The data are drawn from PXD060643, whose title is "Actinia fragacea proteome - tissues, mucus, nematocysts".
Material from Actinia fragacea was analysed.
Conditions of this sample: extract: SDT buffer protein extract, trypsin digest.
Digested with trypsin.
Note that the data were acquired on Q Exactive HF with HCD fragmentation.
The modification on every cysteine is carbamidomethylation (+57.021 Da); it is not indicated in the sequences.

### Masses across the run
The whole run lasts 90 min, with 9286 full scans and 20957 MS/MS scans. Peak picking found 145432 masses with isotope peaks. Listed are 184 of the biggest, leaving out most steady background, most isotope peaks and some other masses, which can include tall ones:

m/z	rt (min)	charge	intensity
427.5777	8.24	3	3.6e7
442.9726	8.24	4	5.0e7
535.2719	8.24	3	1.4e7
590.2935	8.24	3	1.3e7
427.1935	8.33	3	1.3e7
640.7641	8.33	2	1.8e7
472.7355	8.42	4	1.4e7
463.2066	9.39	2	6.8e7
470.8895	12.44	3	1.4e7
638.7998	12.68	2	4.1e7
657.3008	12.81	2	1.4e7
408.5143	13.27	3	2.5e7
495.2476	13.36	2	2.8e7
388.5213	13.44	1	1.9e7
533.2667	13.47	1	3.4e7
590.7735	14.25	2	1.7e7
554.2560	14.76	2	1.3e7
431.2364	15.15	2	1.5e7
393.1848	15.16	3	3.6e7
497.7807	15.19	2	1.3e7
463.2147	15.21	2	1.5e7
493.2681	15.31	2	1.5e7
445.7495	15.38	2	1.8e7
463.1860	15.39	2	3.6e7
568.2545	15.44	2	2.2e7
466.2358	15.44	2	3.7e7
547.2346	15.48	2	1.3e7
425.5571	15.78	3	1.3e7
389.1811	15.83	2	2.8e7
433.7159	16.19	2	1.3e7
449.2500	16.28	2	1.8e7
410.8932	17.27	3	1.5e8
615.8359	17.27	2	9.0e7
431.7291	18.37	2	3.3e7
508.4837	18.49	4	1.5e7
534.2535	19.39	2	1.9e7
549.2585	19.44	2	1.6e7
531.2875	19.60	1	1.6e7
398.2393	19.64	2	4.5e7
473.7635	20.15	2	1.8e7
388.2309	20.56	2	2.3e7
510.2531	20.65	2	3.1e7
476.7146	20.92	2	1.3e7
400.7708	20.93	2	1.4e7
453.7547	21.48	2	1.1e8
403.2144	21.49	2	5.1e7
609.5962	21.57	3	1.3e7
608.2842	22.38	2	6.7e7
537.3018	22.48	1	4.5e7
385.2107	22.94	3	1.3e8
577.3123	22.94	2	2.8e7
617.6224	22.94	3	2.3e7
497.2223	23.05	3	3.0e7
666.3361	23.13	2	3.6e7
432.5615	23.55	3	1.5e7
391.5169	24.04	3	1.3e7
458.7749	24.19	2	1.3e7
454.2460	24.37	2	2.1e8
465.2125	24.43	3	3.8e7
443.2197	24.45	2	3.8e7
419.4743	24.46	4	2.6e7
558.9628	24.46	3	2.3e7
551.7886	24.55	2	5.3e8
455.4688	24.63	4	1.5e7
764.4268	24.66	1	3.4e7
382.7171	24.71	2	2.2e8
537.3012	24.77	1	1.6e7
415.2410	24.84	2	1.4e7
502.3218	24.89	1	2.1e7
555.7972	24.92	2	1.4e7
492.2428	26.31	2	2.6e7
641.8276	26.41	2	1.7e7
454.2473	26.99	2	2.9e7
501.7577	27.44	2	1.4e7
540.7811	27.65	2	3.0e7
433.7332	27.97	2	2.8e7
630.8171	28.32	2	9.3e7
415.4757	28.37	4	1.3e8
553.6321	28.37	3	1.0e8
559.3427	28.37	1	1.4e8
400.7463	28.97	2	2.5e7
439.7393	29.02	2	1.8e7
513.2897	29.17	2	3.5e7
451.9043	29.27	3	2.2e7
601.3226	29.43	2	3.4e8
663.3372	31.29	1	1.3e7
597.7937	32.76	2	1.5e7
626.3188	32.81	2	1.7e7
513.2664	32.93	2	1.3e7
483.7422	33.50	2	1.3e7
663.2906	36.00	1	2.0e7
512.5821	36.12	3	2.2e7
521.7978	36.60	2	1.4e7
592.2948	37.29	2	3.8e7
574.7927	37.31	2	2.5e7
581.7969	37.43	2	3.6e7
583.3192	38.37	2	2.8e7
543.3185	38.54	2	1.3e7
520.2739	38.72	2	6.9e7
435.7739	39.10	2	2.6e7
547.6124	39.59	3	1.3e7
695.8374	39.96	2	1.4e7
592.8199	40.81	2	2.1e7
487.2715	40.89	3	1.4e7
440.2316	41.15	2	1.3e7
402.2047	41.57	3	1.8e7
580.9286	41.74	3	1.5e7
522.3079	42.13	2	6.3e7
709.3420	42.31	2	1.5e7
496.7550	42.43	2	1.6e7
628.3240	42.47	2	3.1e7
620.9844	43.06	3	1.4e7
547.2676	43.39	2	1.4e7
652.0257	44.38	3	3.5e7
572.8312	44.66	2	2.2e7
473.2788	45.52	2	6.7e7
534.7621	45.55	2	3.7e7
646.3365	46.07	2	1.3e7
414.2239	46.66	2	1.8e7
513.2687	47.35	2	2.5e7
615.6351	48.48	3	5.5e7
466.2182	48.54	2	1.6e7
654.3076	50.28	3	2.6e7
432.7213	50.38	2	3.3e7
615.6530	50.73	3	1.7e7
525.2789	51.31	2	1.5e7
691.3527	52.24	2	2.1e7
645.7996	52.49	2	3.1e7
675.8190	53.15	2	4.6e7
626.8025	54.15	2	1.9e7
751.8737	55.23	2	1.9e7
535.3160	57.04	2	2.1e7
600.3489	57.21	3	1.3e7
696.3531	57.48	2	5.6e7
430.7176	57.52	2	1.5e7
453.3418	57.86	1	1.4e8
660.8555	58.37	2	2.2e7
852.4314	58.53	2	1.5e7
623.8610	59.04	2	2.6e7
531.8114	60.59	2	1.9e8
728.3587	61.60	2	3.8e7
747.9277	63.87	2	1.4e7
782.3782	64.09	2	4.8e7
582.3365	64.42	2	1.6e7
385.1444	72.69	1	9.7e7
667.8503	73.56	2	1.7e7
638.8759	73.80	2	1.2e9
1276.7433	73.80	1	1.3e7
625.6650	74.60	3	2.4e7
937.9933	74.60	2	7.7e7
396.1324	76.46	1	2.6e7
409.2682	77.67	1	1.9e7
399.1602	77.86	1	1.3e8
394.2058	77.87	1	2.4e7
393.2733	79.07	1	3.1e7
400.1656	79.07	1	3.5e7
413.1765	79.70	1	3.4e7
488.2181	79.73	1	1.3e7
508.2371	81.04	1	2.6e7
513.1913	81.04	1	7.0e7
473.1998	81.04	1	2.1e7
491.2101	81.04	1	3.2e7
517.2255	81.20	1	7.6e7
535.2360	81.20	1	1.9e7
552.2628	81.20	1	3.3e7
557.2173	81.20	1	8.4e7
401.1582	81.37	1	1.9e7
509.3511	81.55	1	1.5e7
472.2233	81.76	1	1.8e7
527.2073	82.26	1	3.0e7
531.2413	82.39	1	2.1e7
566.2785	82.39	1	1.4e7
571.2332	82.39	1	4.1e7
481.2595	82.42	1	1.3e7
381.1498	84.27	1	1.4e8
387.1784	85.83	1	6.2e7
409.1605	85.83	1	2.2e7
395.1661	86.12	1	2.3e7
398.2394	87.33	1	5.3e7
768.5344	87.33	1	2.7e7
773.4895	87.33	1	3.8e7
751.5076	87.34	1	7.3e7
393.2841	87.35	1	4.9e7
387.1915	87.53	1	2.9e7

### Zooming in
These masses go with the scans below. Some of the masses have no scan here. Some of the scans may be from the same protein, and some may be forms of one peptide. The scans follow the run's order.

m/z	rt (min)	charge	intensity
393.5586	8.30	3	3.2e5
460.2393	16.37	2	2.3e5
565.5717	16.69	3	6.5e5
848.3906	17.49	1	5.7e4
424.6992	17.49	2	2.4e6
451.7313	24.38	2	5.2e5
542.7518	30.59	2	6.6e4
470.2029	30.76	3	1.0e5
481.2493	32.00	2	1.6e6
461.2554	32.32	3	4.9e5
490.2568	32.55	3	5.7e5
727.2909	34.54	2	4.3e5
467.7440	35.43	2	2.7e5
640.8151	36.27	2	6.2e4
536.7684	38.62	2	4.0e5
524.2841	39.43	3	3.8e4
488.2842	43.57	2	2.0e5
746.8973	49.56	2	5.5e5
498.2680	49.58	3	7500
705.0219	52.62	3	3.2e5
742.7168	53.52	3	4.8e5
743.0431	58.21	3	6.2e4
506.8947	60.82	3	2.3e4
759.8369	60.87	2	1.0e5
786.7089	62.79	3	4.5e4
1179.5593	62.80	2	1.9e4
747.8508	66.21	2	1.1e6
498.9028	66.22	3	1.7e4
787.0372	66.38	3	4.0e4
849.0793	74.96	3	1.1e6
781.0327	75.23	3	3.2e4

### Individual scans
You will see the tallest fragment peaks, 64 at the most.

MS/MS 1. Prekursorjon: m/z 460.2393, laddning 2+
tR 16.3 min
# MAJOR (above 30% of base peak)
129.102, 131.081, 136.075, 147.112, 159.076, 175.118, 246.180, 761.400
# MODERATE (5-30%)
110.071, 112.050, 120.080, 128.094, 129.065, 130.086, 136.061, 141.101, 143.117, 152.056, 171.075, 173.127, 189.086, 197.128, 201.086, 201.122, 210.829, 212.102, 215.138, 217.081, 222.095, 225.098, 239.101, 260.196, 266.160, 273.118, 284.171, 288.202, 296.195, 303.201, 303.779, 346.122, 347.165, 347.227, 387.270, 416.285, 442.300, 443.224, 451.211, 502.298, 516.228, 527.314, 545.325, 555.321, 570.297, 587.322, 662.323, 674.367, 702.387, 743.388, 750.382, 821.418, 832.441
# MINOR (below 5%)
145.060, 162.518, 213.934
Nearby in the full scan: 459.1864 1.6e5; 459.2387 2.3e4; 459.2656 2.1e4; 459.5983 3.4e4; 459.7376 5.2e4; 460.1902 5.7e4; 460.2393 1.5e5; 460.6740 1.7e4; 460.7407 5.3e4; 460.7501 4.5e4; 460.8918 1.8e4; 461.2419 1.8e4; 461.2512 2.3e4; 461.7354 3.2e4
Matched peaks:
m/z 147.112: y1
m/z 246.180: y2
m/z 303.201: y3
m/z 416.285: y4
m/z 545.325: y5
m/z 674.367: y6
m/z 761.400: y7
m/z 832.441: y8
m/z 159.076: b2
m/z 129.102: y1-H2O
m/z 130.086: y1-NH3
m/z 527.314: y5-H2O
m/z 743.388: y7-H2O
m/z 131.081: a2
m/z 189.086: internal SE-CO
m/z 217.081: internal SE
m/z 346.122: internal SEE
Likeliest peptide: SASEELGVK
Estimated confidence: 99%
Also possible: none
Protein: Sorbin and SH3 domain-containing protein 1 homolog isoform X1 (LOC116305057, A0A6P8IXZ5, Actinia tenebrosa)

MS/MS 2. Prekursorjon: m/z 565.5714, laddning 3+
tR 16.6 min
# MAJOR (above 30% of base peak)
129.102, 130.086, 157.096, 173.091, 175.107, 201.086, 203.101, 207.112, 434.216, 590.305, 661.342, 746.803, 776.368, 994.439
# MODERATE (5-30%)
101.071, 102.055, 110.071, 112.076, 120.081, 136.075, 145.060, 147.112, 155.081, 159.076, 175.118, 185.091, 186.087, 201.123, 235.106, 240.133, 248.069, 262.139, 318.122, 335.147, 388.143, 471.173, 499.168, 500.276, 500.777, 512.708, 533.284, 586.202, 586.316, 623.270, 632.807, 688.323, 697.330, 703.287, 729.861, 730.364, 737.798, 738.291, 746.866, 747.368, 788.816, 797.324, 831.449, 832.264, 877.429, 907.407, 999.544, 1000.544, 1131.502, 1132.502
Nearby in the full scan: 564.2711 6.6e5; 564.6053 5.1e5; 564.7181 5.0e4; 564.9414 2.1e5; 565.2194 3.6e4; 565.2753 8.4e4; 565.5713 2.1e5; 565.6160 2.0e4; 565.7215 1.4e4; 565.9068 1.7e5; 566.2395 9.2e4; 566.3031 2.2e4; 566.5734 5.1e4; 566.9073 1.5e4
Matched peaks:
m/z 175.118: y1
m/z 335.147: y2
m/z 434.216: y3
m/z 533.284: y4
m/z 590.305: y5
m/z 661.342: y6
m/z 776.368: y7
m/z 907.407: y8
m/z 994.439: y9
m/z 1131.502: y10
m/z 623.270: y11 2+
m/z 703.287: y12 2+
m/z 746.803: y13 2+
m/z 797.324: y14 2+
m/z 203.101: b2
m/z 318.122: y2-NH3
m/z 737.798: y13-H2O 2+
m/z 738.291: y13-NH3 2+
m/z 788.816: y14-NH3 2+
m/z 185.091: b2-H2O
m/z 175.107: a2
m/z 262.139: a3
m/z 129.102: internal GV-CO
m/z 157.096: internal GV
m/z 248.069: internal SC
m/z 499.168: internal SCNH
m/z 110.071: imm. H
m/z 1132.502: y10 iso1
Likeliest peptide: TTSCNHSMDAGVVCR
Estimated confidence: 99%
Also possible: none
Protein: LOW QUALITY PROTEIN: scavenger receptor cysteine-rich domain superfamily protein-like (LOC116287676, A0A6P8H440, Actinia tenebrosa)

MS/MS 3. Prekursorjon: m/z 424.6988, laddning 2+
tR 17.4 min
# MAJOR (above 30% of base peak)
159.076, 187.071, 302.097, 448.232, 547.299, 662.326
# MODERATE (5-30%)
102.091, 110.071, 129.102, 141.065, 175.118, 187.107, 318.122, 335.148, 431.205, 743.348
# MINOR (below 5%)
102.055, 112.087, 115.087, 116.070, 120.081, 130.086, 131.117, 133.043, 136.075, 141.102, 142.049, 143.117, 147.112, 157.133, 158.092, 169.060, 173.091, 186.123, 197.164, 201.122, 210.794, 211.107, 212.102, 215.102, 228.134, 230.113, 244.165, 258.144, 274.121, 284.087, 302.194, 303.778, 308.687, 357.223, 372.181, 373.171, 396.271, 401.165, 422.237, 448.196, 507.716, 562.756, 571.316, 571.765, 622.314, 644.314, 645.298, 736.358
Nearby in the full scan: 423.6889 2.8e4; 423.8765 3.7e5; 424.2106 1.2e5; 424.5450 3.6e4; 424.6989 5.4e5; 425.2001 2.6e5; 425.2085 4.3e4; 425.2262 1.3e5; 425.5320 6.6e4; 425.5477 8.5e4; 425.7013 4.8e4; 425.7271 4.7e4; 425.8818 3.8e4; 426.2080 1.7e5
Matched peaks:
m/z 175.118: y1
m/z 335.148: y2
m/z 448.232: y3
m/z 547.299: y4
m/z 662.326: y5
m/z 187.071: b2
m/z 302.097: b3
m/z 401.165: b4
m/z 158.092: y1-NH3
m/z 318.122: y2-NH3
m/z 431.205: y3-NH3
m/z 644.314: y5-H2O
m/z 645.298: y5-NH3
m/z 169.060: b2-H2O
m/z 284.087: b3-H2O
m/z 159.076: a2
m/z 373.171: a4
m/z 187.107: internal DV-CO
m/z 215.102: internal DV
m/z 274.121: internal IC
m/z 112.087: imm. R-NH3
m/z 133.043: imm. C(cam)
Likeliest peptide: DADVICR
Estimated confidence: 99%
Also possible: none
Protein: a variant or close relative of LOW QUALITY PROTEIN: scavenger receptor cysteine-rich domain superfamily protein-like (LOC116287676, A0A6P8H440, Actinia tenebrosa)

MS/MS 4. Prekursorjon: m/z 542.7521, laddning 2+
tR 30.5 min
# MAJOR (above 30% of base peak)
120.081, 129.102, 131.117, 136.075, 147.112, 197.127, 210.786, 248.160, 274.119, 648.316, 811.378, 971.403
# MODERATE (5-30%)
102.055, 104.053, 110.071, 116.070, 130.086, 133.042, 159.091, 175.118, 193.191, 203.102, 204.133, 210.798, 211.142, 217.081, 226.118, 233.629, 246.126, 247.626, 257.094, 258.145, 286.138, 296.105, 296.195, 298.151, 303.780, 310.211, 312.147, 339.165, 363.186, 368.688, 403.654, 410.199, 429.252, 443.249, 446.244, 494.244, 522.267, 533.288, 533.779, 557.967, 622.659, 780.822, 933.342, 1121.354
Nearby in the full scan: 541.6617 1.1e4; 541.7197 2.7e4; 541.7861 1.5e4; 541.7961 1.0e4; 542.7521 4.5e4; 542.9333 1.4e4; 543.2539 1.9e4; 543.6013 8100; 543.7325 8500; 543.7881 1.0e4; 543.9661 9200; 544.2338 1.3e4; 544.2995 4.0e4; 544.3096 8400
Matched peaks:
m/z 147.112: y1
m/z 248.160: y2
m/z 363.186: y3
m/z 533.288: y5
m/z 648.316: y6
m/z 811.378: y7
m/z 971.403: y8
m/z 274.119: b2
m/z 129.102: y1-H2O
m/z 130.086: y1-NH3
m/z 258.145: y5-H2O 2+
m/z 246.126: a2
m/z 286.138: internal DGL
m/z 133.042: imm. C(cam)
m/z 136.075: imm. Y
Likeliest peptide: ICYDGLDTK
Estimated confidence: 99%
Also possible: none
Protein: LOW QUALITY PROTEIN: scavenger receptor cysteine-rich domain superfamily protein-like (LOC116287676, A0A6P8H440, Actinia tenebrosa)

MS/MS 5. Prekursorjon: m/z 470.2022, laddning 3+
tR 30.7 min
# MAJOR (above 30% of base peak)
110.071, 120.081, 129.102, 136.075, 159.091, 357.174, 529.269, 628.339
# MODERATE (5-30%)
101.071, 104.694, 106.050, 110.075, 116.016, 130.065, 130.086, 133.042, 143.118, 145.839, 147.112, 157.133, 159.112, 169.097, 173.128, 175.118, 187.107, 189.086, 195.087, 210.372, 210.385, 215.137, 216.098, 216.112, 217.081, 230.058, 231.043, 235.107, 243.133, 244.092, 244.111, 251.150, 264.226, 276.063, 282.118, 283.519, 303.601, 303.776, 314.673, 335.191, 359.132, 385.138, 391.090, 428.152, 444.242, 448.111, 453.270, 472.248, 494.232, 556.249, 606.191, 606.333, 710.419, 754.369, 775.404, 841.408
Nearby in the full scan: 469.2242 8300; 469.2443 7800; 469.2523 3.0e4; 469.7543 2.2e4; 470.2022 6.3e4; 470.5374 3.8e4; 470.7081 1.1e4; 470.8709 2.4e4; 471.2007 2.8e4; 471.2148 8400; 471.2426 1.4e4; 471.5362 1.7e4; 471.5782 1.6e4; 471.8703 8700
Matched peaks:
m/z 147.112: y1
m/z 335.191: y3
m/z 472.248: y4
m/z 529.269: y5
m/z 628.339: y6
m/z 314.673: y6 2+
m/z 775.404: y7
m/z 276.063: b2
m/z 391.090: b3
m/z 448.111: b4
m/z 129.102: y1-H2O
m/z 130.086: y1-NH3
m/z 133.042: a1
m/z 189.086: internal ST
m/z 195.087: internal GH
m/z 282.118: internal GHS
m/z 359.132: internal DGW
m/z 110.071: imm. H
m/z 120.081: imm. F
m/z 159.091: imm. W
Likeliest peptide: CDDGWFVGHSTK
Estimated confidence: 99%
Also possible: none
Protein: Sorbin and SH3 domain-containing protein 1 homolog isoform X1 (LOC116305057, A0A6P8IXZ5, Actinia tenebrosa)

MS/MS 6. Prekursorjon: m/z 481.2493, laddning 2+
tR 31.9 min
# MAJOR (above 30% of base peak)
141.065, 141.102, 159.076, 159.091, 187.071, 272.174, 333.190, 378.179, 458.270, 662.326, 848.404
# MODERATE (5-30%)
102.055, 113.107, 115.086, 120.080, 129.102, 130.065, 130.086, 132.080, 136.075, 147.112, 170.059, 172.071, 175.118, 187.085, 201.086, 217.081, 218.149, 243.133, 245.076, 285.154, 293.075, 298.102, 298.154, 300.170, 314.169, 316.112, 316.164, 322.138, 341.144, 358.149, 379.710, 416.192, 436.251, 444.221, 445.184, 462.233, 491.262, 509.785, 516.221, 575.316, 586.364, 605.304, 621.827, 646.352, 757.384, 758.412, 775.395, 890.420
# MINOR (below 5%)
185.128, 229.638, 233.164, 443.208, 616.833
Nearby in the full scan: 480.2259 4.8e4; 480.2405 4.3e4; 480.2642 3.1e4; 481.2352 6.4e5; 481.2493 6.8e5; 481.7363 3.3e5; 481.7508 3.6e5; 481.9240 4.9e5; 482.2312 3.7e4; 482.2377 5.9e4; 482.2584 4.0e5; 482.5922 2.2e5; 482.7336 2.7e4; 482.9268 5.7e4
Matched peaks:
m/z 147.112: y1
m/z 218.149: y2
m/z 378.179: y3
m/z 491.262: y4
m/z 605.304: y5
m/z 662.326: y6
m/z 848.404: y7
m/z 300.170: b2
m/z 129.102: y1-H2O
m/z 130.086: y1-NH3
m/z 416.192: y7-NH3 2+
m/z 272.174: a2
m/z 285.154: internal GNI
m/z 358.149: internal WGN
m/z 445.184: internal GNIC
m/z 159.091: imm. W
Likeliest peptide: IWGNICAK
Estimated confidence: 99%
Also possible: none
Protein: LOW QUALITY PROTEIN: scavenger receptor cysteine-rich domain superfamily protein-like (LOC116287676, A0A6P8H440, Actinia tenebrosa)

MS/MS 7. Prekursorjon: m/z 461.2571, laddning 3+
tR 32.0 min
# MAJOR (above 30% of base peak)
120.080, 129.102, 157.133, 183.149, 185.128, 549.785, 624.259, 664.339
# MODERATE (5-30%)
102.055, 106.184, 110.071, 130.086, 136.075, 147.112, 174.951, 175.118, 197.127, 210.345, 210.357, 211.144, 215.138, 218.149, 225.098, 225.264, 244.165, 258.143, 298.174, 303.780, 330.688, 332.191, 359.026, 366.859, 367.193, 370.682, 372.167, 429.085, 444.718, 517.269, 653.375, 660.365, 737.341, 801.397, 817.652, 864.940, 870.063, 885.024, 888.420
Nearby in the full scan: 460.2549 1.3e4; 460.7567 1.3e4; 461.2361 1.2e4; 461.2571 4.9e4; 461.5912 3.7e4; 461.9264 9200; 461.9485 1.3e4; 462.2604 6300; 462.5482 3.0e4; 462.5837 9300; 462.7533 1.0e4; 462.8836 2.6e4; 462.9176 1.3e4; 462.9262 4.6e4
Matched peaks:
m/z 147.112: y1
m/z 218.149: y2
m/z 517.269: y6
m/z 664.339: y7
m/z 801.397: y8
m/z 888.420: y9
m/z 444.718: y9 2+
m/z 549.785: y11 2+
m/z 366.859: y11 3+
m/z 185.128: b2
m/z 129.102: y1-H2O
m/z 130.086: y1-NH3
m/z 157.133: a2
m/z 183.149: internal PI-CO
m/z 197.127: internal VP
m/z 211.144: internal PI
m/z 225.098: internal SH
m/z 298.174: internal PIS
m/z 372.167: internal SHF
m/z 110.071: imm. H
m/z 120.080: imm. F
Likeliest peptide: ALVPISHFGGGQAK
Estimated confidence: 99%
Also possible: none
Protein: LOW QUALITY PROTEIN: scavenger receptor cysteine-rich domain superfamily protein-like (LOC116287676, A0A6P8H440, Actinia tenebrosa)

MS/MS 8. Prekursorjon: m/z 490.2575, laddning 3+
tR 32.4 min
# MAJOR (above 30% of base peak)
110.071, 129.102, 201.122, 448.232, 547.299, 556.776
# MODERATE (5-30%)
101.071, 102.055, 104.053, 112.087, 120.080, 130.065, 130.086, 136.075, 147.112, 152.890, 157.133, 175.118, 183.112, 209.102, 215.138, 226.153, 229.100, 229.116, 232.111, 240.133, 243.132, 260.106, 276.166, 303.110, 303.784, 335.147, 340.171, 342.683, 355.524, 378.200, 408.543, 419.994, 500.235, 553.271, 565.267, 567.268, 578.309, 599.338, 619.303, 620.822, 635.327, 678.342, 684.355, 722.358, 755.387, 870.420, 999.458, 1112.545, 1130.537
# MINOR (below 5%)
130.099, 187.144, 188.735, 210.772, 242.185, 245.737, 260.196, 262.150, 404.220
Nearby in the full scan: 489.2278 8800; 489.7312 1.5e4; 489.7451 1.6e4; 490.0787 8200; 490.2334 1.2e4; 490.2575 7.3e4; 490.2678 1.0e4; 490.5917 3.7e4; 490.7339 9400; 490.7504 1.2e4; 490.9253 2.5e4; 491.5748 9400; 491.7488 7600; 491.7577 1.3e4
Matched peaks:
m/z 175.118: y1
m/z 335.147: y2
m/z 448.232: y3
m/z 547.299: y4
m/z 684.355: y5
m/z 342.683: y5 2+
m/z 755.387: y6
m/z 378.200: y6 2+
m/z 870.420: y7
m/z 999.458: y8
m/z 500.235: y8 2+
m/z 1112.545: y9
m/z 556.776: y9 2+
m/z 620.822: y10 2+
m/z 229.116: b2
m/z 599.338: b5
m/z 201.122: a2
m/z 209.102: internal AH
m/z 215.138: internal LE-CO
m/z 242.185: internal LK
m/z 243.132: internal LE
m/z 102.055: imm. E
m/z 110.071: imm. H
m/z 112.087: imm. R-NH3
Likeliest peptide: DLKLEDAHVICR
Estimated confidence: 99%
Also possible: none
Protein: LOW QUALITY PROTEIN: scavenger receptor cysteine-rich domain superfamily protein-like (LOC116287676, A0A6P8H440, Actinia tenebrosa)

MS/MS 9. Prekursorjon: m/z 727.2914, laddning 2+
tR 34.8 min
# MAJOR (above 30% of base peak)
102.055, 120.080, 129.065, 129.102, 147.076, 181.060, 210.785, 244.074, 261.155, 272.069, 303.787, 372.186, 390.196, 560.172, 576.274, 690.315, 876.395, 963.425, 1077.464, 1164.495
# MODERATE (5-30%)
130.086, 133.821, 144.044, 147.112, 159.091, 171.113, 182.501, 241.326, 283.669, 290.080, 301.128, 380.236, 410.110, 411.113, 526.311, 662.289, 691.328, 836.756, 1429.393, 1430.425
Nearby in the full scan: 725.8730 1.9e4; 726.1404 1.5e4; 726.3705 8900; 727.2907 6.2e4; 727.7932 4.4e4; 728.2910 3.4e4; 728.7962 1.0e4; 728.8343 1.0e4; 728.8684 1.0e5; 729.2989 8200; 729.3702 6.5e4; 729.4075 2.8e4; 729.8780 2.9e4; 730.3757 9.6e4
Matched peaks:
m/z 147.112: y1
m/z 261.155: y2
m/z 390.196: y3
m/z 576.274: y4
m/z 690.315: y5
m/z 876.395: y6
m/z 963.425: y7
m/z 1077.464: y8
m/z 1164.495: y9
m/z 290.080: b2
m/z 129.102: y1-H2O
m/z 130.086: y1-NH3
m/z 372.186: y3-H2O
m/z 272.069: b2-H2O
m/z 560.172: b5-H2O
m/z 102.055: a1
m/z 301.128: internal WN
m/z 159.091: imm. W
Likeliest peptide: ECSNSWNWENK
Estimated confidence: 99%
Also possible: none
Protein: LOW QUALITY PROTEIN: scavenger receptor cysteine-rich domain superfamily protein-like (LOC116287676, A0A6P8H440, Actinia tenebrosa)

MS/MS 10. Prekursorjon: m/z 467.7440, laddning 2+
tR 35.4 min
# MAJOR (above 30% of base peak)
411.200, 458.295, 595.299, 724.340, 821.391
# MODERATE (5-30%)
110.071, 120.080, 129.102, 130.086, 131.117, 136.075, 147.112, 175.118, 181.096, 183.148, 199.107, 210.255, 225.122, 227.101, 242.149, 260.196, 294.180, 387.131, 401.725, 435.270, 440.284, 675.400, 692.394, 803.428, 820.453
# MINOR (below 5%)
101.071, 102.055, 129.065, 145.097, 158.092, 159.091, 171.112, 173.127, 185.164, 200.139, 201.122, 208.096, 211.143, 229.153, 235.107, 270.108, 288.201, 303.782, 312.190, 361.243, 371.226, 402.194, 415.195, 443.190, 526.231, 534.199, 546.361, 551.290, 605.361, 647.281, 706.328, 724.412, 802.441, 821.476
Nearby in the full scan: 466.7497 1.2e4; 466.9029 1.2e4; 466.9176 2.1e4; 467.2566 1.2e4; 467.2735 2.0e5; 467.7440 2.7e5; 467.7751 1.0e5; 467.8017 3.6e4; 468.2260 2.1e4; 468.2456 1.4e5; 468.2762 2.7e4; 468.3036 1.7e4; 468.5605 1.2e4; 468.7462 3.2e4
Matched peaks:
m/z 175.118: y1
m/z 288.201: y2
m/z 435.270: y3
m/z 595.299: y4
m/z 724.340: y5
m/z 821.391: y6
m/z 411.200: y6 2+
m/z 211.143: b2
m/z 647.281: b5
m/z 158.092: y1-NH3
m/z 706.328: y5-H2O
m/z 402.194: y6-H2O 2+
m/z 183.148: a2
m/z 312.190: a3
m/z 199.107: internal PE-CO
m/z 227.101: internal PE
m/z 387.131: internal PEC
m/z 534.199: internal PECF
m/z 102.055: imm. E
m/z 120.080: imm. F
Likeliest peptide: IPECFIR
Estimated confidence: 99%
Also possible: none
Protein: U6 snRNA-associated Sm-like protein LSm4 (LOC116291920, A0A6P8HQR7, Actinia tenebrosa)
Probable co-eluting peptide: IQSFPTIK, 2+, precursor 467.27. Ions: y1 147.112, b2 242.149, y2 260.196, y3 361.243, y4 458.295, y5 605.361, y6 692.394, y7 820.453

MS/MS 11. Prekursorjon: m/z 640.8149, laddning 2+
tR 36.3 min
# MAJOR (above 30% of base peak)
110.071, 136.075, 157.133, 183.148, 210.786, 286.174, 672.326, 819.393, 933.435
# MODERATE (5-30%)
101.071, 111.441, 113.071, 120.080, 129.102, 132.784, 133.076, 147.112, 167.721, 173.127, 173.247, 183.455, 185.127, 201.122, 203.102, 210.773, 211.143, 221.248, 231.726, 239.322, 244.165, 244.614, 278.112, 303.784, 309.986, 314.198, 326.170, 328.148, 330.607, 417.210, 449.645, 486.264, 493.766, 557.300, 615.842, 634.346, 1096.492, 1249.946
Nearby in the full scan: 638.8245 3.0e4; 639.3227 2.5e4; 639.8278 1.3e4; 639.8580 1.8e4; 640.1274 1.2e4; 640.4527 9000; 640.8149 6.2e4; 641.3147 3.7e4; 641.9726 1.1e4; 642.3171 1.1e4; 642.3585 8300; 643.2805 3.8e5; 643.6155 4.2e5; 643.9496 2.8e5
Matched peaks:
m/z 147.112: y1
m/z 244.165: y2
m/z 486.264: y4
m/z 557.300: y5
m/z 672.326: y6
m/z 819.393: y7
m/z 933.435: y8
m/z 1096.492: y9
m/z 185.127: b2
m/z 129.102: y1-H2O
m/z 157.133: a2
m/z 101.071: imm. Q
m/z 120.080: imm. F
m/z 136.075: imm. Y
Likeliest peptide: ALYNFDAQNPK
Estimated confidence: 99%
Also possible: none
Protein: Sorbin and SH3 domain-containing protein 1 homolog isoform X1 (LOC116305057, A0A6P8IXZ5, Actinia tenebrosa)

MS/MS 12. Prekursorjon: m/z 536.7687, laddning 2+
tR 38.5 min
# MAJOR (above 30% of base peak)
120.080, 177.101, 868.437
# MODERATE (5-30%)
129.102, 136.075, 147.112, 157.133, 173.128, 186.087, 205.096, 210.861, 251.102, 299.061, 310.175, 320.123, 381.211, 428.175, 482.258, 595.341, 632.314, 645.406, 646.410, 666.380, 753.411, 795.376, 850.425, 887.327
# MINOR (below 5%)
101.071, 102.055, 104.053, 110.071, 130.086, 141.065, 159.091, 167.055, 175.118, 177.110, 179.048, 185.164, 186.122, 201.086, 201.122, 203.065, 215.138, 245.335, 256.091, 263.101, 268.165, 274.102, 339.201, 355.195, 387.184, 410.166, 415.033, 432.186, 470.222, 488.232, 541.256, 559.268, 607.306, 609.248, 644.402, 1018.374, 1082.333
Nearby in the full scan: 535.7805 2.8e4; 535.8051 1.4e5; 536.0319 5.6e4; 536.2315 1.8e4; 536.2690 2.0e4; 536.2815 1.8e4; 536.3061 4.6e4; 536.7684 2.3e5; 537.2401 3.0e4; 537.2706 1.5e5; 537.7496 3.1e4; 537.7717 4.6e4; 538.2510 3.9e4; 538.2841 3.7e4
Matched peaks:
m/z 147.112: y1
m/z 310.175: y2
m/z 381.211: y3
m/z 482.258: y4
m/z 595.341: y5
m/z 666.380: y6
m/z 753.411: y7
m/z 868.437: y8
m/z 205.096: b2
m/z 320.123: b3
m/z 129.102: y1-H2O
m/z 130.086: y1-NH3
m/z 850.425: y8-H2O
m/z 177.101: a2
m/z 203.065: internal DS
m/z 215.138: internal IT
m/z 256.091: internal DSA-H2O
m/z 263.101: internal FD
m/z 274.102: internal DSA
m/z 387.184: internal DSAI
m/z 120.080: imm. F
m/z 136.075: imm. Y
Likeliest peptide: GFDSAITAYK
Estimated confidence: 99%
Also possible: none
Protein: a variant or close relative of LOW QUALITY PROTEIN: scavenger receptor cysteine-rich domain superfamily protein-like (LOC116287676, A0A6P8H440, Actinia tenebrosa)

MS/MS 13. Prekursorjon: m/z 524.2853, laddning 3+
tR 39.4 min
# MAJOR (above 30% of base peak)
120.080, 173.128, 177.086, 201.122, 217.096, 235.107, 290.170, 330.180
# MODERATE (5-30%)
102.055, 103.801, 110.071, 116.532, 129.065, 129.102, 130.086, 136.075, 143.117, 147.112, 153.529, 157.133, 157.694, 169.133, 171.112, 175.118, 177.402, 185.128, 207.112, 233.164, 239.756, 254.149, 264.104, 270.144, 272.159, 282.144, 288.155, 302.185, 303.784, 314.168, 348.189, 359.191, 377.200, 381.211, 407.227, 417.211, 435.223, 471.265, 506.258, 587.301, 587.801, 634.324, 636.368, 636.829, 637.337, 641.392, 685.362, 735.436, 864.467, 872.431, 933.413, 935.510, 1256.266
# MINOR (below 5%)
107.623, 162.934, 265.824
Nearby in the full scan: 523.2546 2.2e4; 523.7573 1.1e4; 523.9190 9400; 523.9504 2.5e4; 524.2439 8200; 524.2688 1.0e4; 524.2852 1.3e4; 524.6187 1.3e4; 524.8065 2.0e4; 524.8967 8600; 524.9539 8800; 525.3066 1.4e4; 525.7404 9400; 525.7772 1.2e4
Matched peaks:
m/z 175.118: y1
m/z 471.265: y5
m/z 634.324: y6
m/z 872.431: y8
m/z 587.301: y11 2+
m/z 636.829: y12 2+
m/z 685.362: y13 2+
m/z 201.122: b2
m/z 173.128: a2
m/z 270.144: internal VTS-H2O
m/z 288.155: internal VTS
m/z 110.071: imm. H
m/z 136.075: imm. Y
m/z 587.801: y11 2+ iso1
m/z 637.337: y12 2+ iso1
Likeliest peptide: SLPVTSITHYAAPGR selected as M+1
Estimated confidence: 99%
Also possible: none
Protein: alpha-mannosidase (LOC116306334, A0A6P8J3R6, Actinia tenebrosa)

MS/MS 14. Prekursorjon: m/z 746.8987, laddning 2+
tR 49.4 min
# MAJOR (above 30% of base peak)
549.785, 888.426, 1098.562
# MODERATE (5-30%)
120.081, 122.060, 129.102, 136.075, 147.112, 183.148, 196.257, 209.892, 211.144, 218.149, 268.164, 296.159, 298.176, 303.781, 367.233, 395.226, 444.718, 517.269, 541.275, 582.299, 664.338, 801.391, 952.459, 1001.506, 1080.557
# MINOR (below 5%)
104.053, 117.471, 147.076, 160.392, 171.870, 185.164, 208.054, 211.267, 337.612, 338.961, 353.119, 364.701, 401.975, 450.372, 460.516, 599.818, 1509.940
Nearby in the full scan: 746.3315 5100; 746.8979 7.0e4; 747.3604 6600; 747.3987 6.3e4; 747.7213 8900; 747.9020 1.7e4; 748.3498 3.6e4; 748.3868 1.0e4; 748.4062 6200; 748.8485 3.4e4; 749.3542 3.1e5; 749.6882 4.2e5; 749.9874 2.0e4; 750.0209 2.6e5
Against scan 7, the neutral mass is about 111.03 Da heavier. The peaks in common include scan 7's y1, y2, y6, y7, y8, y9, y9 2+ and y11 2+. Shifted by that mass: scan 7's b2 to 296.159 (b3 here).
Matched peaks:
m/z 147.112: y1
m/z 218.149: y2
m/z 517.269: y6
m/z 664.338: y7
m/z 801.391: y8
m/z 888.426: y9
m/z 444.718: y9 2+
m/z 1001.506: y10
m/z 1098.562: y11
m/z 549.785: y11 2+
m/z 296.159: b3
m/z 395.226: b4
m/z 129.102: y1-H2O
m/z 1080.557: y11-H2O
m/z 541.275: y11-NH3 2+
m/z 268.164: a3
m/z 367.233: a4
m/z 183.148: internal PI-CO
m/z 211.144: internal PI
m/z 298.176: internal PIS
m/z 582.299: internal PISHF
m/z 120.081: imm. F
Likeliest peptide: [Gln->pyro-Glu]-QALVPISHFGGGQAK
Estimated confidence: 99%
Also possible: none
Protein: LOW QUALITY PROTEIN: scavenger receptor cysteine-rich domain superfamily protein-like (LOC116287676, A0A6P8H440, Actinia tenebrosa)

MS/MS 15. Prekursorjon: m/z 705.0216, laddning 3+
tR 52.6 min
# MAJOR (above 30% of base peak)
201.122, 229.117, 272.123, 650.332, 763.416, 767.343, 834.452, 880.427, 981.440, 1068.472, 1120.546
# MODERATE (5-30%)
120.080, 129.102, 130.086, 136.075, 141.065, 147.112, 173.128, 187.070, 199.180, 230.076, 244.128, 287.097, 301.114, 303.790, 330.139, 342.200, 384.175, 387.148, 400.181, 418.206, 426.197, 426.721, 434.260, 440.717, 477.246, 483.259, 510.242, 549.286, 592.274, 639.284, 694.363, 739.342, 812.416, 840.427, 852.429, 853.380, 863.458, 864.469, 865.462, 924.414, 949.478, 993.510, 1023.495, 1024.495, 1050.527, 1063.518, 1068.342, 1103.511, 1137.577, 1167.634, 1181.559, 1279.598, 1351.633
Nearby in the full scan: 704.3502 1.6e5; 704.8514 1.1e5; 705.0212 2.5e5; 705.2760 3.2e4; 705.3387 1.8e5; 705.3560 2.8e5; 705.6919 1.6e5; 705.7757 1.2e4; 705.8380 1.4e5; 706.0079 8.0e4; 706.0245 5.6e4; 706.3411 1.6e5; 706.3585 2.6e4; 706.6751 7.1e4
Matched peaks:
m/z 147.112: y1
m/z 434.260: y4
m/z 549.286: y5
m/z 650.332: y6
m/z 763.416: y7
m/z 834.452: y8
m/z 949.478: y9
m/z 1063.518: y10
m/z 1120.546: y11
m/z 187.070: b2
m/z 639.284: b6
m/z 767.343: b7
m/z 384.175: b7 2+
m/z 880.427: b8
m/z 440.717: b8 2+
m/z 993.510: b9
m/z 1050.527: b10
m/z 1279.598: b12
m/z 129.102: y1-H2O
m/z 130.086: y1-NH3
m/z 1103.511: y11-NH3
m/z 852.429: a8
m/z 173.128: internal TV-CO
m/z 201.122: internal TV
m/z 230.076: internal ND
m/z 287.097: internal GND
m/z 301.114: internal NDA
m/z 400.181: internal IGND
m/z 510.242: internal PHFQ
m/z 120.080: imm. F
Likeliest peptide: ADAPHFQIIGNDAITDSTVK
Estimated confidence: 50%
Also possible: ADAPHFQILGNDAITDSTVK - 50%
Protein: LOW QUALITY PROTEIN: scavenger receptor cysteine-rich domain superfamily protein-like (LOC116287676, A0A6P8H440, Actinia tenebrosa)

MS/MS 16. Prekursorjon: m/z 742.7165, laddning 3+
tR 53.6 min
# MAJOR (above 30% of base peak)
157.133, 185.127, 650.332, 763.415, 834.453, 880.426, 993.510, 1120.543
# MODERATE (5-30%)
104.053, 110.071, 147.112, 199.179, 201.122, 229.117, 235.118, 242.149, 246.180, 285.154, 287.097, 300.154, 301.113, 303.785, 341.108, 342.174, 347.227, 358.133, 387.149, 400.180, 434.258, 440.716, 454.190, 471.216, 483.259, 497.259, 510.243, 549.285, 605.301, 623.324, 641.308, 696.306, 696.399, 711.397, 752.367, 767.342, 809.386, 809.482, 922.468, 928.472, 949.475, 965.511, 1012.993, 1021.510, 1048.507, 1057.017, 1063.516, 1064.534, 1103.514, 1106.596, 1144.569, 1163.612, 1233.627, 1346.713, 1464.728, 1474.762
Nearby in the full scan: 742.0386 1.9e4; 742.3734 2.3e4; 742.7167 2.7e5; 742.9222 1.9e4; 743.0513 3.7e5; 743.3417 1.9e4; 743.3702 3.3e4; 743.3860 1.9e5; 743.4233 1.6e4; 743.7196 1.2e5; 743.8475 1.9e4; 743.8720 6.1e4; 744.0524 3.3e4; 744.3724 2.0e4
Matched peaks:
m/z 147.112: y1
m/z 246.180: y2
m/z 347.227: y3
m/z 434.258: y4
m/z 549.285: y5
m/z 650.332: y6
m/z 763.415: y7
m/z 834.453: y8
m/z 949.475: y9
m/z 1063.516: y10
m/z 1120.543: y11
m/z 1233.627: y12
m/z 1346.713: y13
m/z 1474.762: y14
m/z 928.472: y17 2+
m/z 1021.510: y19 2+
m/z 1057.017: y20 2+
m/z 185.127: b2
m/z 300.154: b3
m/z 605.301: b6
m/z 752.367: b7
m/z 880.426: b8
m/z 440.716: b8 2+
m/z 993.510: b9
m/z 497.259: b9 2+
m/z 1106.596: b10
m/z 1163.612: b11
m/z 1103.514: y11-NH3
m/z 1012.993: y19-NH3 2+
m/z 1048.507: y20-NH3 2+
m/z 157.133: a2
m/z 965.511: a9
m/z 201.122: internal TV
m/z 235.118: internal PH
m/z 242.149: internal QI
m/z 285.154: internal LGN
m/z 287.097: internal GND
m/z 301.113: internal NDA
m/z 358.133: internal GNDA
m/z 400.180: internal LGND
m/z 510.243: internal PHFQ
m/z 623.324: internal PHFQI
m/z 110.071: imm. H
Likeliest peptide: IADAPHFQILGNDAITDSTVK
Estimated confidence: 99%
Also possible: none
Protein: LOW QUALITY PROTEIN: scavenger receptor cysteine-rich domain superfamily protein-like (LOC116287676, A0A6P8H440, Actinia tenebrosa)

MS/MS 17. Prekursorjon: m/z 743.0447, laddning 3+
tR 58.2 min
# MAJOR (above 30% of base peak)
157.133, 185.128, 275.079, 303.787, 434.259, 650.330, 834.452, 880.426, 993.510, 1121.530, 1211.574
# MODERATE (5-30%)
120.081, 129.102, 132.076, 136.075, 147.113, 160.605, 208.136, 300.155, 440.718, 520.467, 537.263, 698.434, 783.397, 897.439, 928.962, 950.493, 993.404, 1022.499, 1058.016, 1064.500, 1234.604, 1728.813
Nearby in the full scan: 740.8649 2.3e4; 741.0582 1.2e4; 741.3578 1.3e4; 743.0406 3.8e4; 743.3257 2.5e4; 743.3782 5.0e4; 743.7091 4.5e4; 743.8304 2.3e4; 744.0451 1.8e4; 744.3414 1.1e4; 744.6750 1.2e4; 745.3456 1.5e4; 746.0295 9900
Against scan 16, this peptide measures about 0.98 Da heavier. Shared peaks include scan 16's b3, b8, b8 2+, b9, y1, y4, y6 and y8. Moved by the same mass, divided by the ion's charge: that scan's y10 to 1064.500, y11 to 1121.530, y12 to 1234.604, y17 2+ to 928.962.
Matched peaks:
m/z 147.113: y1
m/z 434.259: y4
m/z 650.330: y6
m/z 834.452: y8
m/z 1064.500: y10
m/z 1121.530: y11
m/z 1234.604: y12
m/z 928.962: y17 2+
m/z 185.128: b2
m/z 300.155: b3
m/z 880.426: b8
m/z 440.718: b8 2+
m/z 993.510: b9
m/z 897.439: b17 2+
m/z 129.102: y1-H2O
m/z 157.133: a2
m/z 120.081: imm. F
Likeliest peptide: IADAPHFQILGN[Deamidated]DAITDSTVK
Estimated confidence: 95%
Also possible: none
Protein: LOW QUALITY PROTEIN: scavenger receptor cysteine-rich domain superfamily protein-like (LOC116287676, A0A6P8H440, Actinia tenebrosa)

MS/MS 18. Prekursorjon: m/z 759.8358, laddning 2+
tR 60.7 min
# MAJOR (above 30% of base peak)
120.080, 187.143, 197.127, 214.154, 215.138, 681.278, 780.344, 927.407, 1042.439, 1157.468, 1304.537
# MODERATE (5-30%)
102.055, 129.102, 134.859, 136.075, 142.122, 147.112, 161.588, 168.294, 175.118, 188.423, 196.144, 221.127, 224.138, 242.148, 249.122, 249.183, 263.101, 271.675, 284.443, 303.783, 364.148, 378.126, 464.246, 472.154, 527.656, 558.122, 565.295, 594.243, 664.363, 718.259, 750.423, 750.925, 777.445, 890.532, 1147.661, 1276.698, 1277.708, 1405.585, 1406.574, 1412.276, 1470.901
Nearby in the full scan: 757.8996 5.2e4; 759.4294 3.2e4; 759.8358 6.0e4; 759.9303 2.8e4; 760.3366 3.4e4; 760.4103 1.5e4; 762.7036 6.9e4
Matched peaks:
m/z 175.118: y1
m/z 594.243: y4
m/z 681.278: y5
m/z 780.344: y6
m/z 927.407: y7
m/z 1042.439: y8
m/z 1157.468: y9
m/z 1304.537: y10
m/z 1405.585: y11
m/z 215.138: b2
m/z 197.127: b2-H2O
m/z 187.143: a2
m/z 221.127: internal TF-CO
m/z 249.122: internal TF
m/z 263.101: internal FD
m/z 364.148: internal TFD
m/z 378.126: internal FDD
m/z 120.080: imm. F
Likeliest peptide: ITFDDFVSCCVR
Estimated confidence: 99%
Also possible: none
Protein: Sorcin-like isoform X1 (LOC116305206, A0A6P8IVC6, Actinia tenebrosa)

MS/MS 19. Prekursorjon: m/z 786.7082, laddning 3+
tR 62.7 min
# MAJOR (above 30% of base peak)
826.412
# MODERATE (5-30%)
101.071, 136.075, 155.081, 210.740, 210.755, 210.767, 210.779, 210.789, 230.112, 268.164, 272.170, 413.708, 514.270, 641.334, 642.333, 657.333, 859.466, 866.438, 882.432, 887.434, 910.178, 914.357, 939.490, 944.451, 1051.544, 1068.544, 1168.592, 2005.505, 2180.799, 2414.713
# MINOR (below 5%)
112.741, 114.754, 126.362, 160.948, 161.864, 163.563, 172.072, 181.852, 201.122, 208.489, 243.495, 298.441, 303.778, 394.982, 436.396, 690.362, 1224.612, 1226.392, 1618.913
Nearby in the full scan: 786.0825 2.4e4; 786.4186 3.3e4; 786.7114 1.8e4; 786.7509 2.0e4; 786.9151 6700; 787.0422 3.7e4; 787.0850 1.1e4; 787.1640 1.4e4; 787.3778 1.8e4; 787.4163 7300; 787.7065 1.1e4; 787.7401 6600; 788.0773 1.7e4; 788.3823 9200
Matched peaks:
m/z 272.170: y2
m/z 514.270: y5
m/z 642.333: y6
m/z 826.412: y8
m/z 413.708: y8 2+
m/z 939.490: y9
m/z 1168.592: y11
m/z 641.334: y12 2+
m/z 914.357: b8
m/z 172.072: internal NG
m/z 230.112: internal TQ
m/z 101.071: imm. Q
m/z 136.075: imm. Y
Likeliest peptide: MNGYYDVAYITQIPSQAGNPR
Estimated confidence: 90%
Also possible: none
Protein: LOW QUALITY PROTEIN: scavenger receptor cysteine-rich domain superfamily protein-like (LOC116287676, A0A6P8H440, Actinia tenebrosa)

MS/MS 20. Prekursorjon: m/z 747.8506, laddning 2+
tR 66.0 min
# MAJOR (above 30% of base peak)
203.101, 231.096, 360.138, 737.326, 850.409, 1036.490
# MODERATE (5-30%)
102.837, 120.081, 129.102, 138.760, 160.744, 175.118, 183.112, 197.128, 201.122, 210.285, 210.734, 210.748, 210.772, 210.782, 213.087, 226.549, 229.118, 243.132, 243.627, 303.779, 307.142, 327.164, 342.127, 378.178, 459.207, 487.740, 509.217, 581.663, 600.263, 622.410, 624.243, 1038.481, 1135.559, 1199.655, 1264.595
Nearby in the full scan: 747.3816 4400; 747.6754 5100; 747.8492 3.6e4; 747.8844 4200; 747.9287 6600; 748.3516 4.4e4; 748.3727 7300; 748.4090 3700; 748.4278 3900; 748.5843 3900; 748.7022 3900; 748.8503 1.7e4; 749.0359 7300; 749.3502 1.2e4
Matched peaks:
m/z 307.142: y2
m/z 378.178: y3
m/z 509.217: y4
m/z 624.243: y5
m/z 737.326: y6
m/z 850.409: y7
m/z 1036.490: y8
m/z 1135.559: y9
m/z 1264.595: y10
m/z 231.096: b2
m/z 360.138: b3
m/z 459.207: b4
m/z 129.102: y1-H2O
m/z 213.087: b2-H2O
m/z 342.127: b3-H2O
m/z 203.101: a2
m/z 201.122: internal EV-CO
m/z 229.118: internal EV
Likeliest peptide: TEEVWLLDMACK
Estimated confidence: 99%
Also possible: none
Protein: LOW QUALITY PROTEIN: scavenger receptor cysteine-rich domain superfamily protein-like (LOC116287676, A0A6P8H440, Actinia tenebrosa)

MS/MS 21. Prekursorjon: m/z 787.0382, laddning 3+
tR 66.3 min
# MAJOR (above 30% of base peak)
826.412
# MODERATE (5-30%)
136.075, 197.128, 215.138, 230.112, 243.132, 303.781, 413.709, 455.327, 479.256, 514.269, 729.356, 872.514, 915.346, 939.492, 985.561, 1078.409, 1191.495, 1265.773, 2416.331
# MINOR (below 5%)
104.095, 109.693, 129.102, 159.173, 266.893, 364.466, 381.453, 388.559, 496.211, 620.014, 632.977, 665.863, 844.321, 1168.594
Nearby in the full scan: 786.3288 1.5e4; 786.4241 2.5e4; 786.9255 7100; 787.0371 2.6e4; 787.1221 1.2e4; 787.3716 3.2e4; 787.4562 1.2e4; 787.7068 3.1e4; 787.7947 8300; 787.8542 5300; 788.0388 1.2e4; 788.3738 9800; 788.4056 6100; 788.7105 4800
Relative to scan 19, this peptide measures about 0.99 Da heavier. Shared peaks include that scan's y5, y8, y8 2+, y9 and y11. Shifted by that mass: that scan's b8 to 915.346.
Matched peaks:
m/z 514.269: y5
m/z 729.356: y7
m/z 826.412: y8
m/z 413.709: y8 2+
m/z 939.492: y9
m/z 1168.594: y11
m/z 844.321: b7
m/z 915.346: b8
m/z 1078.409: b9
m/z 1191.495: b10
m/z 197.128: internal IT-H2O
m/z 215.138: internal IT
m/z 230.112: internal TQ
m/z 136.075: imm. Y
Likeliest peptide: MN[Deamidated]GYYDVAYITQIPSQAGNPR
Estimated confidence: 80%
Also possible: none
Protein: LOW QUALITY PROTEIN: scavenger receptor cysteine-rich domain superfamily protein-like (LOC116287676, A0A6P8H440, Actinia tenebrosa), if the peptide is right

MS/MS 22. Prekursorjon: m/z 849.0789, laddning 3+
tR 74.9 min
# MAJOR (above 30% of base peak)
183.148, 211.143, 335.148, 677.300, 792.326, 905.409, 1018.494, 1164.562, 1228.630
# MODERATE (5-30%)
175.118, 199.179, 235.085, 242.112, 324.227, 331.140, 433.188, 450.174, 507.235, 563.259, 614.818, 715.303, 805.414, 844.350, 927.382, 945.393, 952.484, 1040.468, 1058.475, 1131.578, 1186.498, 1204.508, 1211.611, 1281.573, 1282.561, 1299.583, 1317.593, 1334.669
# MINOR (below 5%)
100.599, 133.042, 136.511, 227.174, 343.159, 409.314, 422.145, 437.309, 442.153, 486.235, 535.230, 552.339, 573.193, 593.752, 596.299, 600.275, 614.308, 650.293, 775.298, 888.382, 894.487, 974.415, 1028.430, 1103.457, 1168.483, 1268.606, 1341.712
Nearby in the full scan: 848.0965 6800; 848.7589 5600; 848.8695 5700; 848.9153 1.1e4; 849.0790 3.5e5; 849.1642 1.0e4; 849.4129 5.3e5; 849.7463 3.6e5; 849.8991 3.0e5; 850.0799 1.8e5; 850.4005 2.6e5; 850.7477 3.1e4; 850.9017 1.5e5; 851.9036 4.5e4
Matched peaks:
m/z 175.118: y1
m/z 335.148: y2
m/z 450.174: y3
m/z 563.259: y4
m/z 677.300: y5
m/z 792.326: y6
m/z 905.409: y7
m/z 1018.494: y8
m/z 1131.578: y9
m/z 1228.630: y10
m/z 614.818: y10 2+
m/z 1341.712: y11
m/z 1204.508: b12
m/z 1317.593: b13
m/z 775.298: y6-NH3
m/z 888.382: y7-NH3
m/z 1211.611: y10-NH3
m/z 242.112: b3-H2O
m/z 1186.498: b12-H2O
m/z 593.752: b12-H2O 2+
m/z 1299.583: b13-H2O
m/z 650.293: b13-H2O 2+
m/z 183.148: internal LP-CO
m/z 199.179: internal IL-CO
m/z 211.143: internal LP
m/z 227.174: internal IL
m/z 324.227: internal LPI
m/z 343.159: internal IDN
m/z 437.309: internal LPIL
m/z 552.339: internal PILID
m/z 133.042: imm. C(cam)
Likeliest peptide: ASTAGSLM[Oxidation]N[Ammonia-loss]DEKLPILIDNLDCR
Estimated confidence: 50%
Also possible: none
Protein: LOW QUALITY PROTEIN: scavenger receptor cysteine-rich domain superfamily protein-like (LOC116287676, A0A6P8H440, Actinia tenebrosa), if the peptide is right

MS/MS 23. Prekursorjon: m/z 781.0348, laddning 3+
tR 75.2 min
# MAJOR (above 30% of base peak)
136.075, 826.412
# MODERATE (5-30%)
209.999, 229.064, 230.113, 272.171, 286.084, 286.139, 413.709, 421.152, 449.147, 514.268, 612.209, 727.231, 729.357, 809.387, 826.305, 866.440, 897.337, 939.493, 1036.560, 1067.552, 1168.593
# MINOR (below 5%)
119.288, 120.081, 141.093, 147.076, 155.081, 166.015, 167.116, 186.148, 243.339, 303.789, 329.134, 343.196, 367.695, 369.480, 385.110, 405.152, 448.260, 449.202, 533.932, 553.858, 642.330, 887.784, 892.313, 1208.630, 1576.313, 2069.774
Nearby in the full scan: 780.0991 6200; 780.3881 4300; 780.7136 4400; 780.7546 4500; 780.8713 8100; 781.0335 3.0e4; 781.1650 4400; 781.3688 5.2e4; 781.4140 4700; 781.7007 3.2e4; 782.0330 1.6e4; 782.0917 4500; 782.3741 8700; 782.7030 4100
Compared with scan 19, this peptide measures about 17.02 Da lighter. The peaks in common include that scan's y2, y5, y6, y8, y8 2+, y9 and y11. Shifted by that mass: scan 19's b8 to 897.337.
Matched peaks:
m/z 272.171: y2
m/z 514.268: y5
m/z 642.330: y6
m/z 729.357: y7
m/z 826.412: y8
m/z 413.709: y8 2+
m/z 939.493: y9
m/z 1067.552: y10
m/z 1168.593: y11
m/z 229.064: b2
m/z 286.084: b3
m/z 449.147: b4
m/z 612.209: b5
m/z 727.231: b6
m/z 826.305: b7
m/z 897.337: b8
m/z 809.387: y8-NH3
m/z 421.152: a4
m/z 230.113: internal TQ
m/z 286.139: internal DVA
m/z 343.196: internal ITQ
m/z 449.202: internal YDVA
m/z 136.075: imm. Y
Likeliest peptide: MN[Ammonia-loss]GYYDVAYITQIPSQAGNPR
Estimated confidence: 70%
Also possible: none
Protein: LOW QUALITY PROTEIN: scavenger receptor cysteine-rich domain superfamily protein-like (LOC116287676, A0A6P8H440, Actinia tenebrosa), if the peptide is right

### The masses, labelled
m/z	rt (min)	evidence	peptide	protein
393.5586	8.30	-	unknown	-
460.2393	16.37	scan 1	SASEELGVK	Sorbin and SH3 domain-containing protein 1 homolog isoform X1 (A0A6P8IXZ5)
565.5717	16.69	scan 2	TTSCNHSMDAGVVCR	LOW QUALITY PROTEIN: scavenger receptor cysteine-rich domain superfamily protein-like (A0A6P8H440)
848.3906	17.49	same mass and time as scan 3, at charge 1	DADVICR	a variant or close relative of LOW QUALITY PROTEIN: scavenger receptor cysteine-rich domain superfamily protein-like (A0A6P8H440)
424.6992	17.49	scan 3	DADVICR	a variant or close relative of LOW QUALITY PROTEIN: scavenger receptor cysteine-rich domain superfamily protein-like (A0A6P8H440)
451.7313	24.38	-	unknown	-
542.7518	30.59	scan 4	ICYDGLDTK	LOW QUALITY PROTEIN: scavenger receptor cysteine-rich domain superfamily protein-like (A0A6P8H440)
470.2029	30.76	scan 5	CDDGWFVGHSTK	Sorbin and SH3 domain-containing protein 1 homolog isoform X1 (A0A6P8IXZ5)
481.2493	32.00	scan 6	IWGNICAK	LOW QUALITY PROTEIN: scavenger receptor cysteine-rich domain superfamily protein-like (A0A6P8H440)
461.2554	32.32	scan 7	ALVPISHFGGGQAK	LOW QUALITY PROTEIN: scavenger receptor cysteine-rich domain superfamily protein-like (A0A6P8H440)
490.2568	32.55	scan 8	DLKLEDAHVICR	LOW QUALITY PROTEIN: scavenger receptor cysteine-rich domain superfamily protein-like (A0A6P8H440)
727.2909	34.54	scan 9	ECSNSWNWENK	LOW QUALITY PROTEIN: scavenger receptor cysteine-rich domain superfamily protein-like (A0A6P8H440)
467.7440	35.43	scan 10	IPECFIR	U6 snRNA-associated Sm-like protein LSm4 (A0A6P8HQR7)
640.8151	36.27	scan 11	ALYNFDAQNPK	Sorbin and SH3 domain-containing protein 1 homolog isoform X1 (A0A6P8IXZ5)
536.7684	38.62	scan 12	GFDSAITAYK	a variant or close relative of LOW QUALITY PROTEIN: scavenger receptor cysteine-rich domain superfamily protein-like (A0A6P8H440)
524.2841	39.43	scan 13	SLPVTSITHYAAPGR selected as M+1	alpha-mannosidase (A0A6P8J3R6)
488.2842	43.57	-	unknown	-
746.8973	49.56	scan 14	[Gln->pyro-Glu]-QALVPISHFGGGQAK	LOW QUALITY PROTEIN: scavenger receptor cysteine-rich domain superfamily protein-like (A0A6P8H440)
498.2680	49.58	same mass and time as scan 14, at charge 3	[Gln->pyro-Glu]-QALVPISHFGGGQAK	LOW QUALITY PROTEIN: scavenger receptor cysteine-rich domain superfamily protein-like (A0A6P8H440)
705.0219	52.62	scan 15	ADAPHFQIIGNDAITDSTVK (I or L uncertain)	LOW QUALITY PROTEIN: scavenger receptor cysteine-rich domain superfamily protein-like (A0A6P8H440)
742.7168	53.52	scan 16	IADAPHFQILGNDAITDSTVK	LOW QUALITY PROTEIN: scavenger receptor cysteine-rich domain superfamily protein-like (A0A6P8H440)
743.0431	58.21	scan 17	IADAPHFQILGN[Deamidated]DAITDSTVK	LOW QUALITY PROTEIN: scavenger receptor cysteine-rich domain superfamily protein-like (A0A6P8H440)
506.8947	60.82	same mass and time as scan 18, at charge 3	ITFDDFVSCCVR	Sorcin-like isoform X1 (A0A6P8IVC6)
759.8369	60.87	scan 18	ITFDDFVSCCVR	Sorcin-like isoform X1 (A0A6P8IVC6)
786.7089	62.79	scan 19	MNGYYDVAYITQIPSQAGNPR	LOW QUALITY PROTEIN: scavenger receptor cysteine-rich domain superfamily protein-like (A0A6P8H440)
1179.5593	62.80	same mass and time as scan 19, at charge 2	MNGYYDVAYITQIPSQAGNPR	LOW QUALITY PROTEIN: scavenger receptor cysteine-rich domain superfamily protein-like (A0A6P8H440)
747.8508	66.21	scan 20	TEEVWLLDMACK	LOW QUALITY PROTEIN: scavenger receptor cysteine-rich domain superfamily protein-like (A0A6P8H440)
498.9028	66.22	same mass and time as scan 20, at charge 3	TEEVWLLDMACK	LOW QUALITY PROTEIN: scavenger receptor cysteine-rich domain superfamily protein-like (A0A6P8H440)
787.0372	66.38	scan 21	MN[Deamidated]GYYDVAYITQIPSQAGNPR (uncertain)	LOW QUALITY PROTEIN: scavenger receptor cysteine-rich domain superfamily protein-like (A0A6P8H440), if the peptide is right
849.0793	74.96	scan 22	ASTAGSLM[Oxidation]N[Ammonia-loss]DEKLPILIDNLDCR (uncertain)	LOW QUALITY PROTEIN: scavenger receptor cysteine-rich domain superfamily protein-like (A0A6P8H440), if the peptide is right
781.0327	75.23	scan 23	MN[Ammonia-loss]GYYDVAYITQIPSQAGNPR (uncertain)	LOW QUALITY PROTEIN: scavenger receptor cysteine-rich domain superfamily protein-like (A0A6P8H440), if the peptide is right

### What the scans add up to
- Scans 1, 5 and 11: 3 peptides of Sorbin and SH3 domain-containing protein 1 homolog isoform X1 (LOC116305057, A0A6P8IXZ5, Actinia tenebrosa). These scans cover residues 534-542, 618-628 and 897-908 of its 923 residues.
- Scans 2, 3, 4, 6, 7, 8, 9, 12, 14, 15, 16, 17, 19 and 20: 13 peptides of LOW QUALITY PROTEIN: scavenger receptor cysteine-rich domain superfamily protein-like (LOC116287676, A0A6P8H440, Actinia tenebrosa) or of its close relatives. Scans 21, 22 and 23 may belong here too.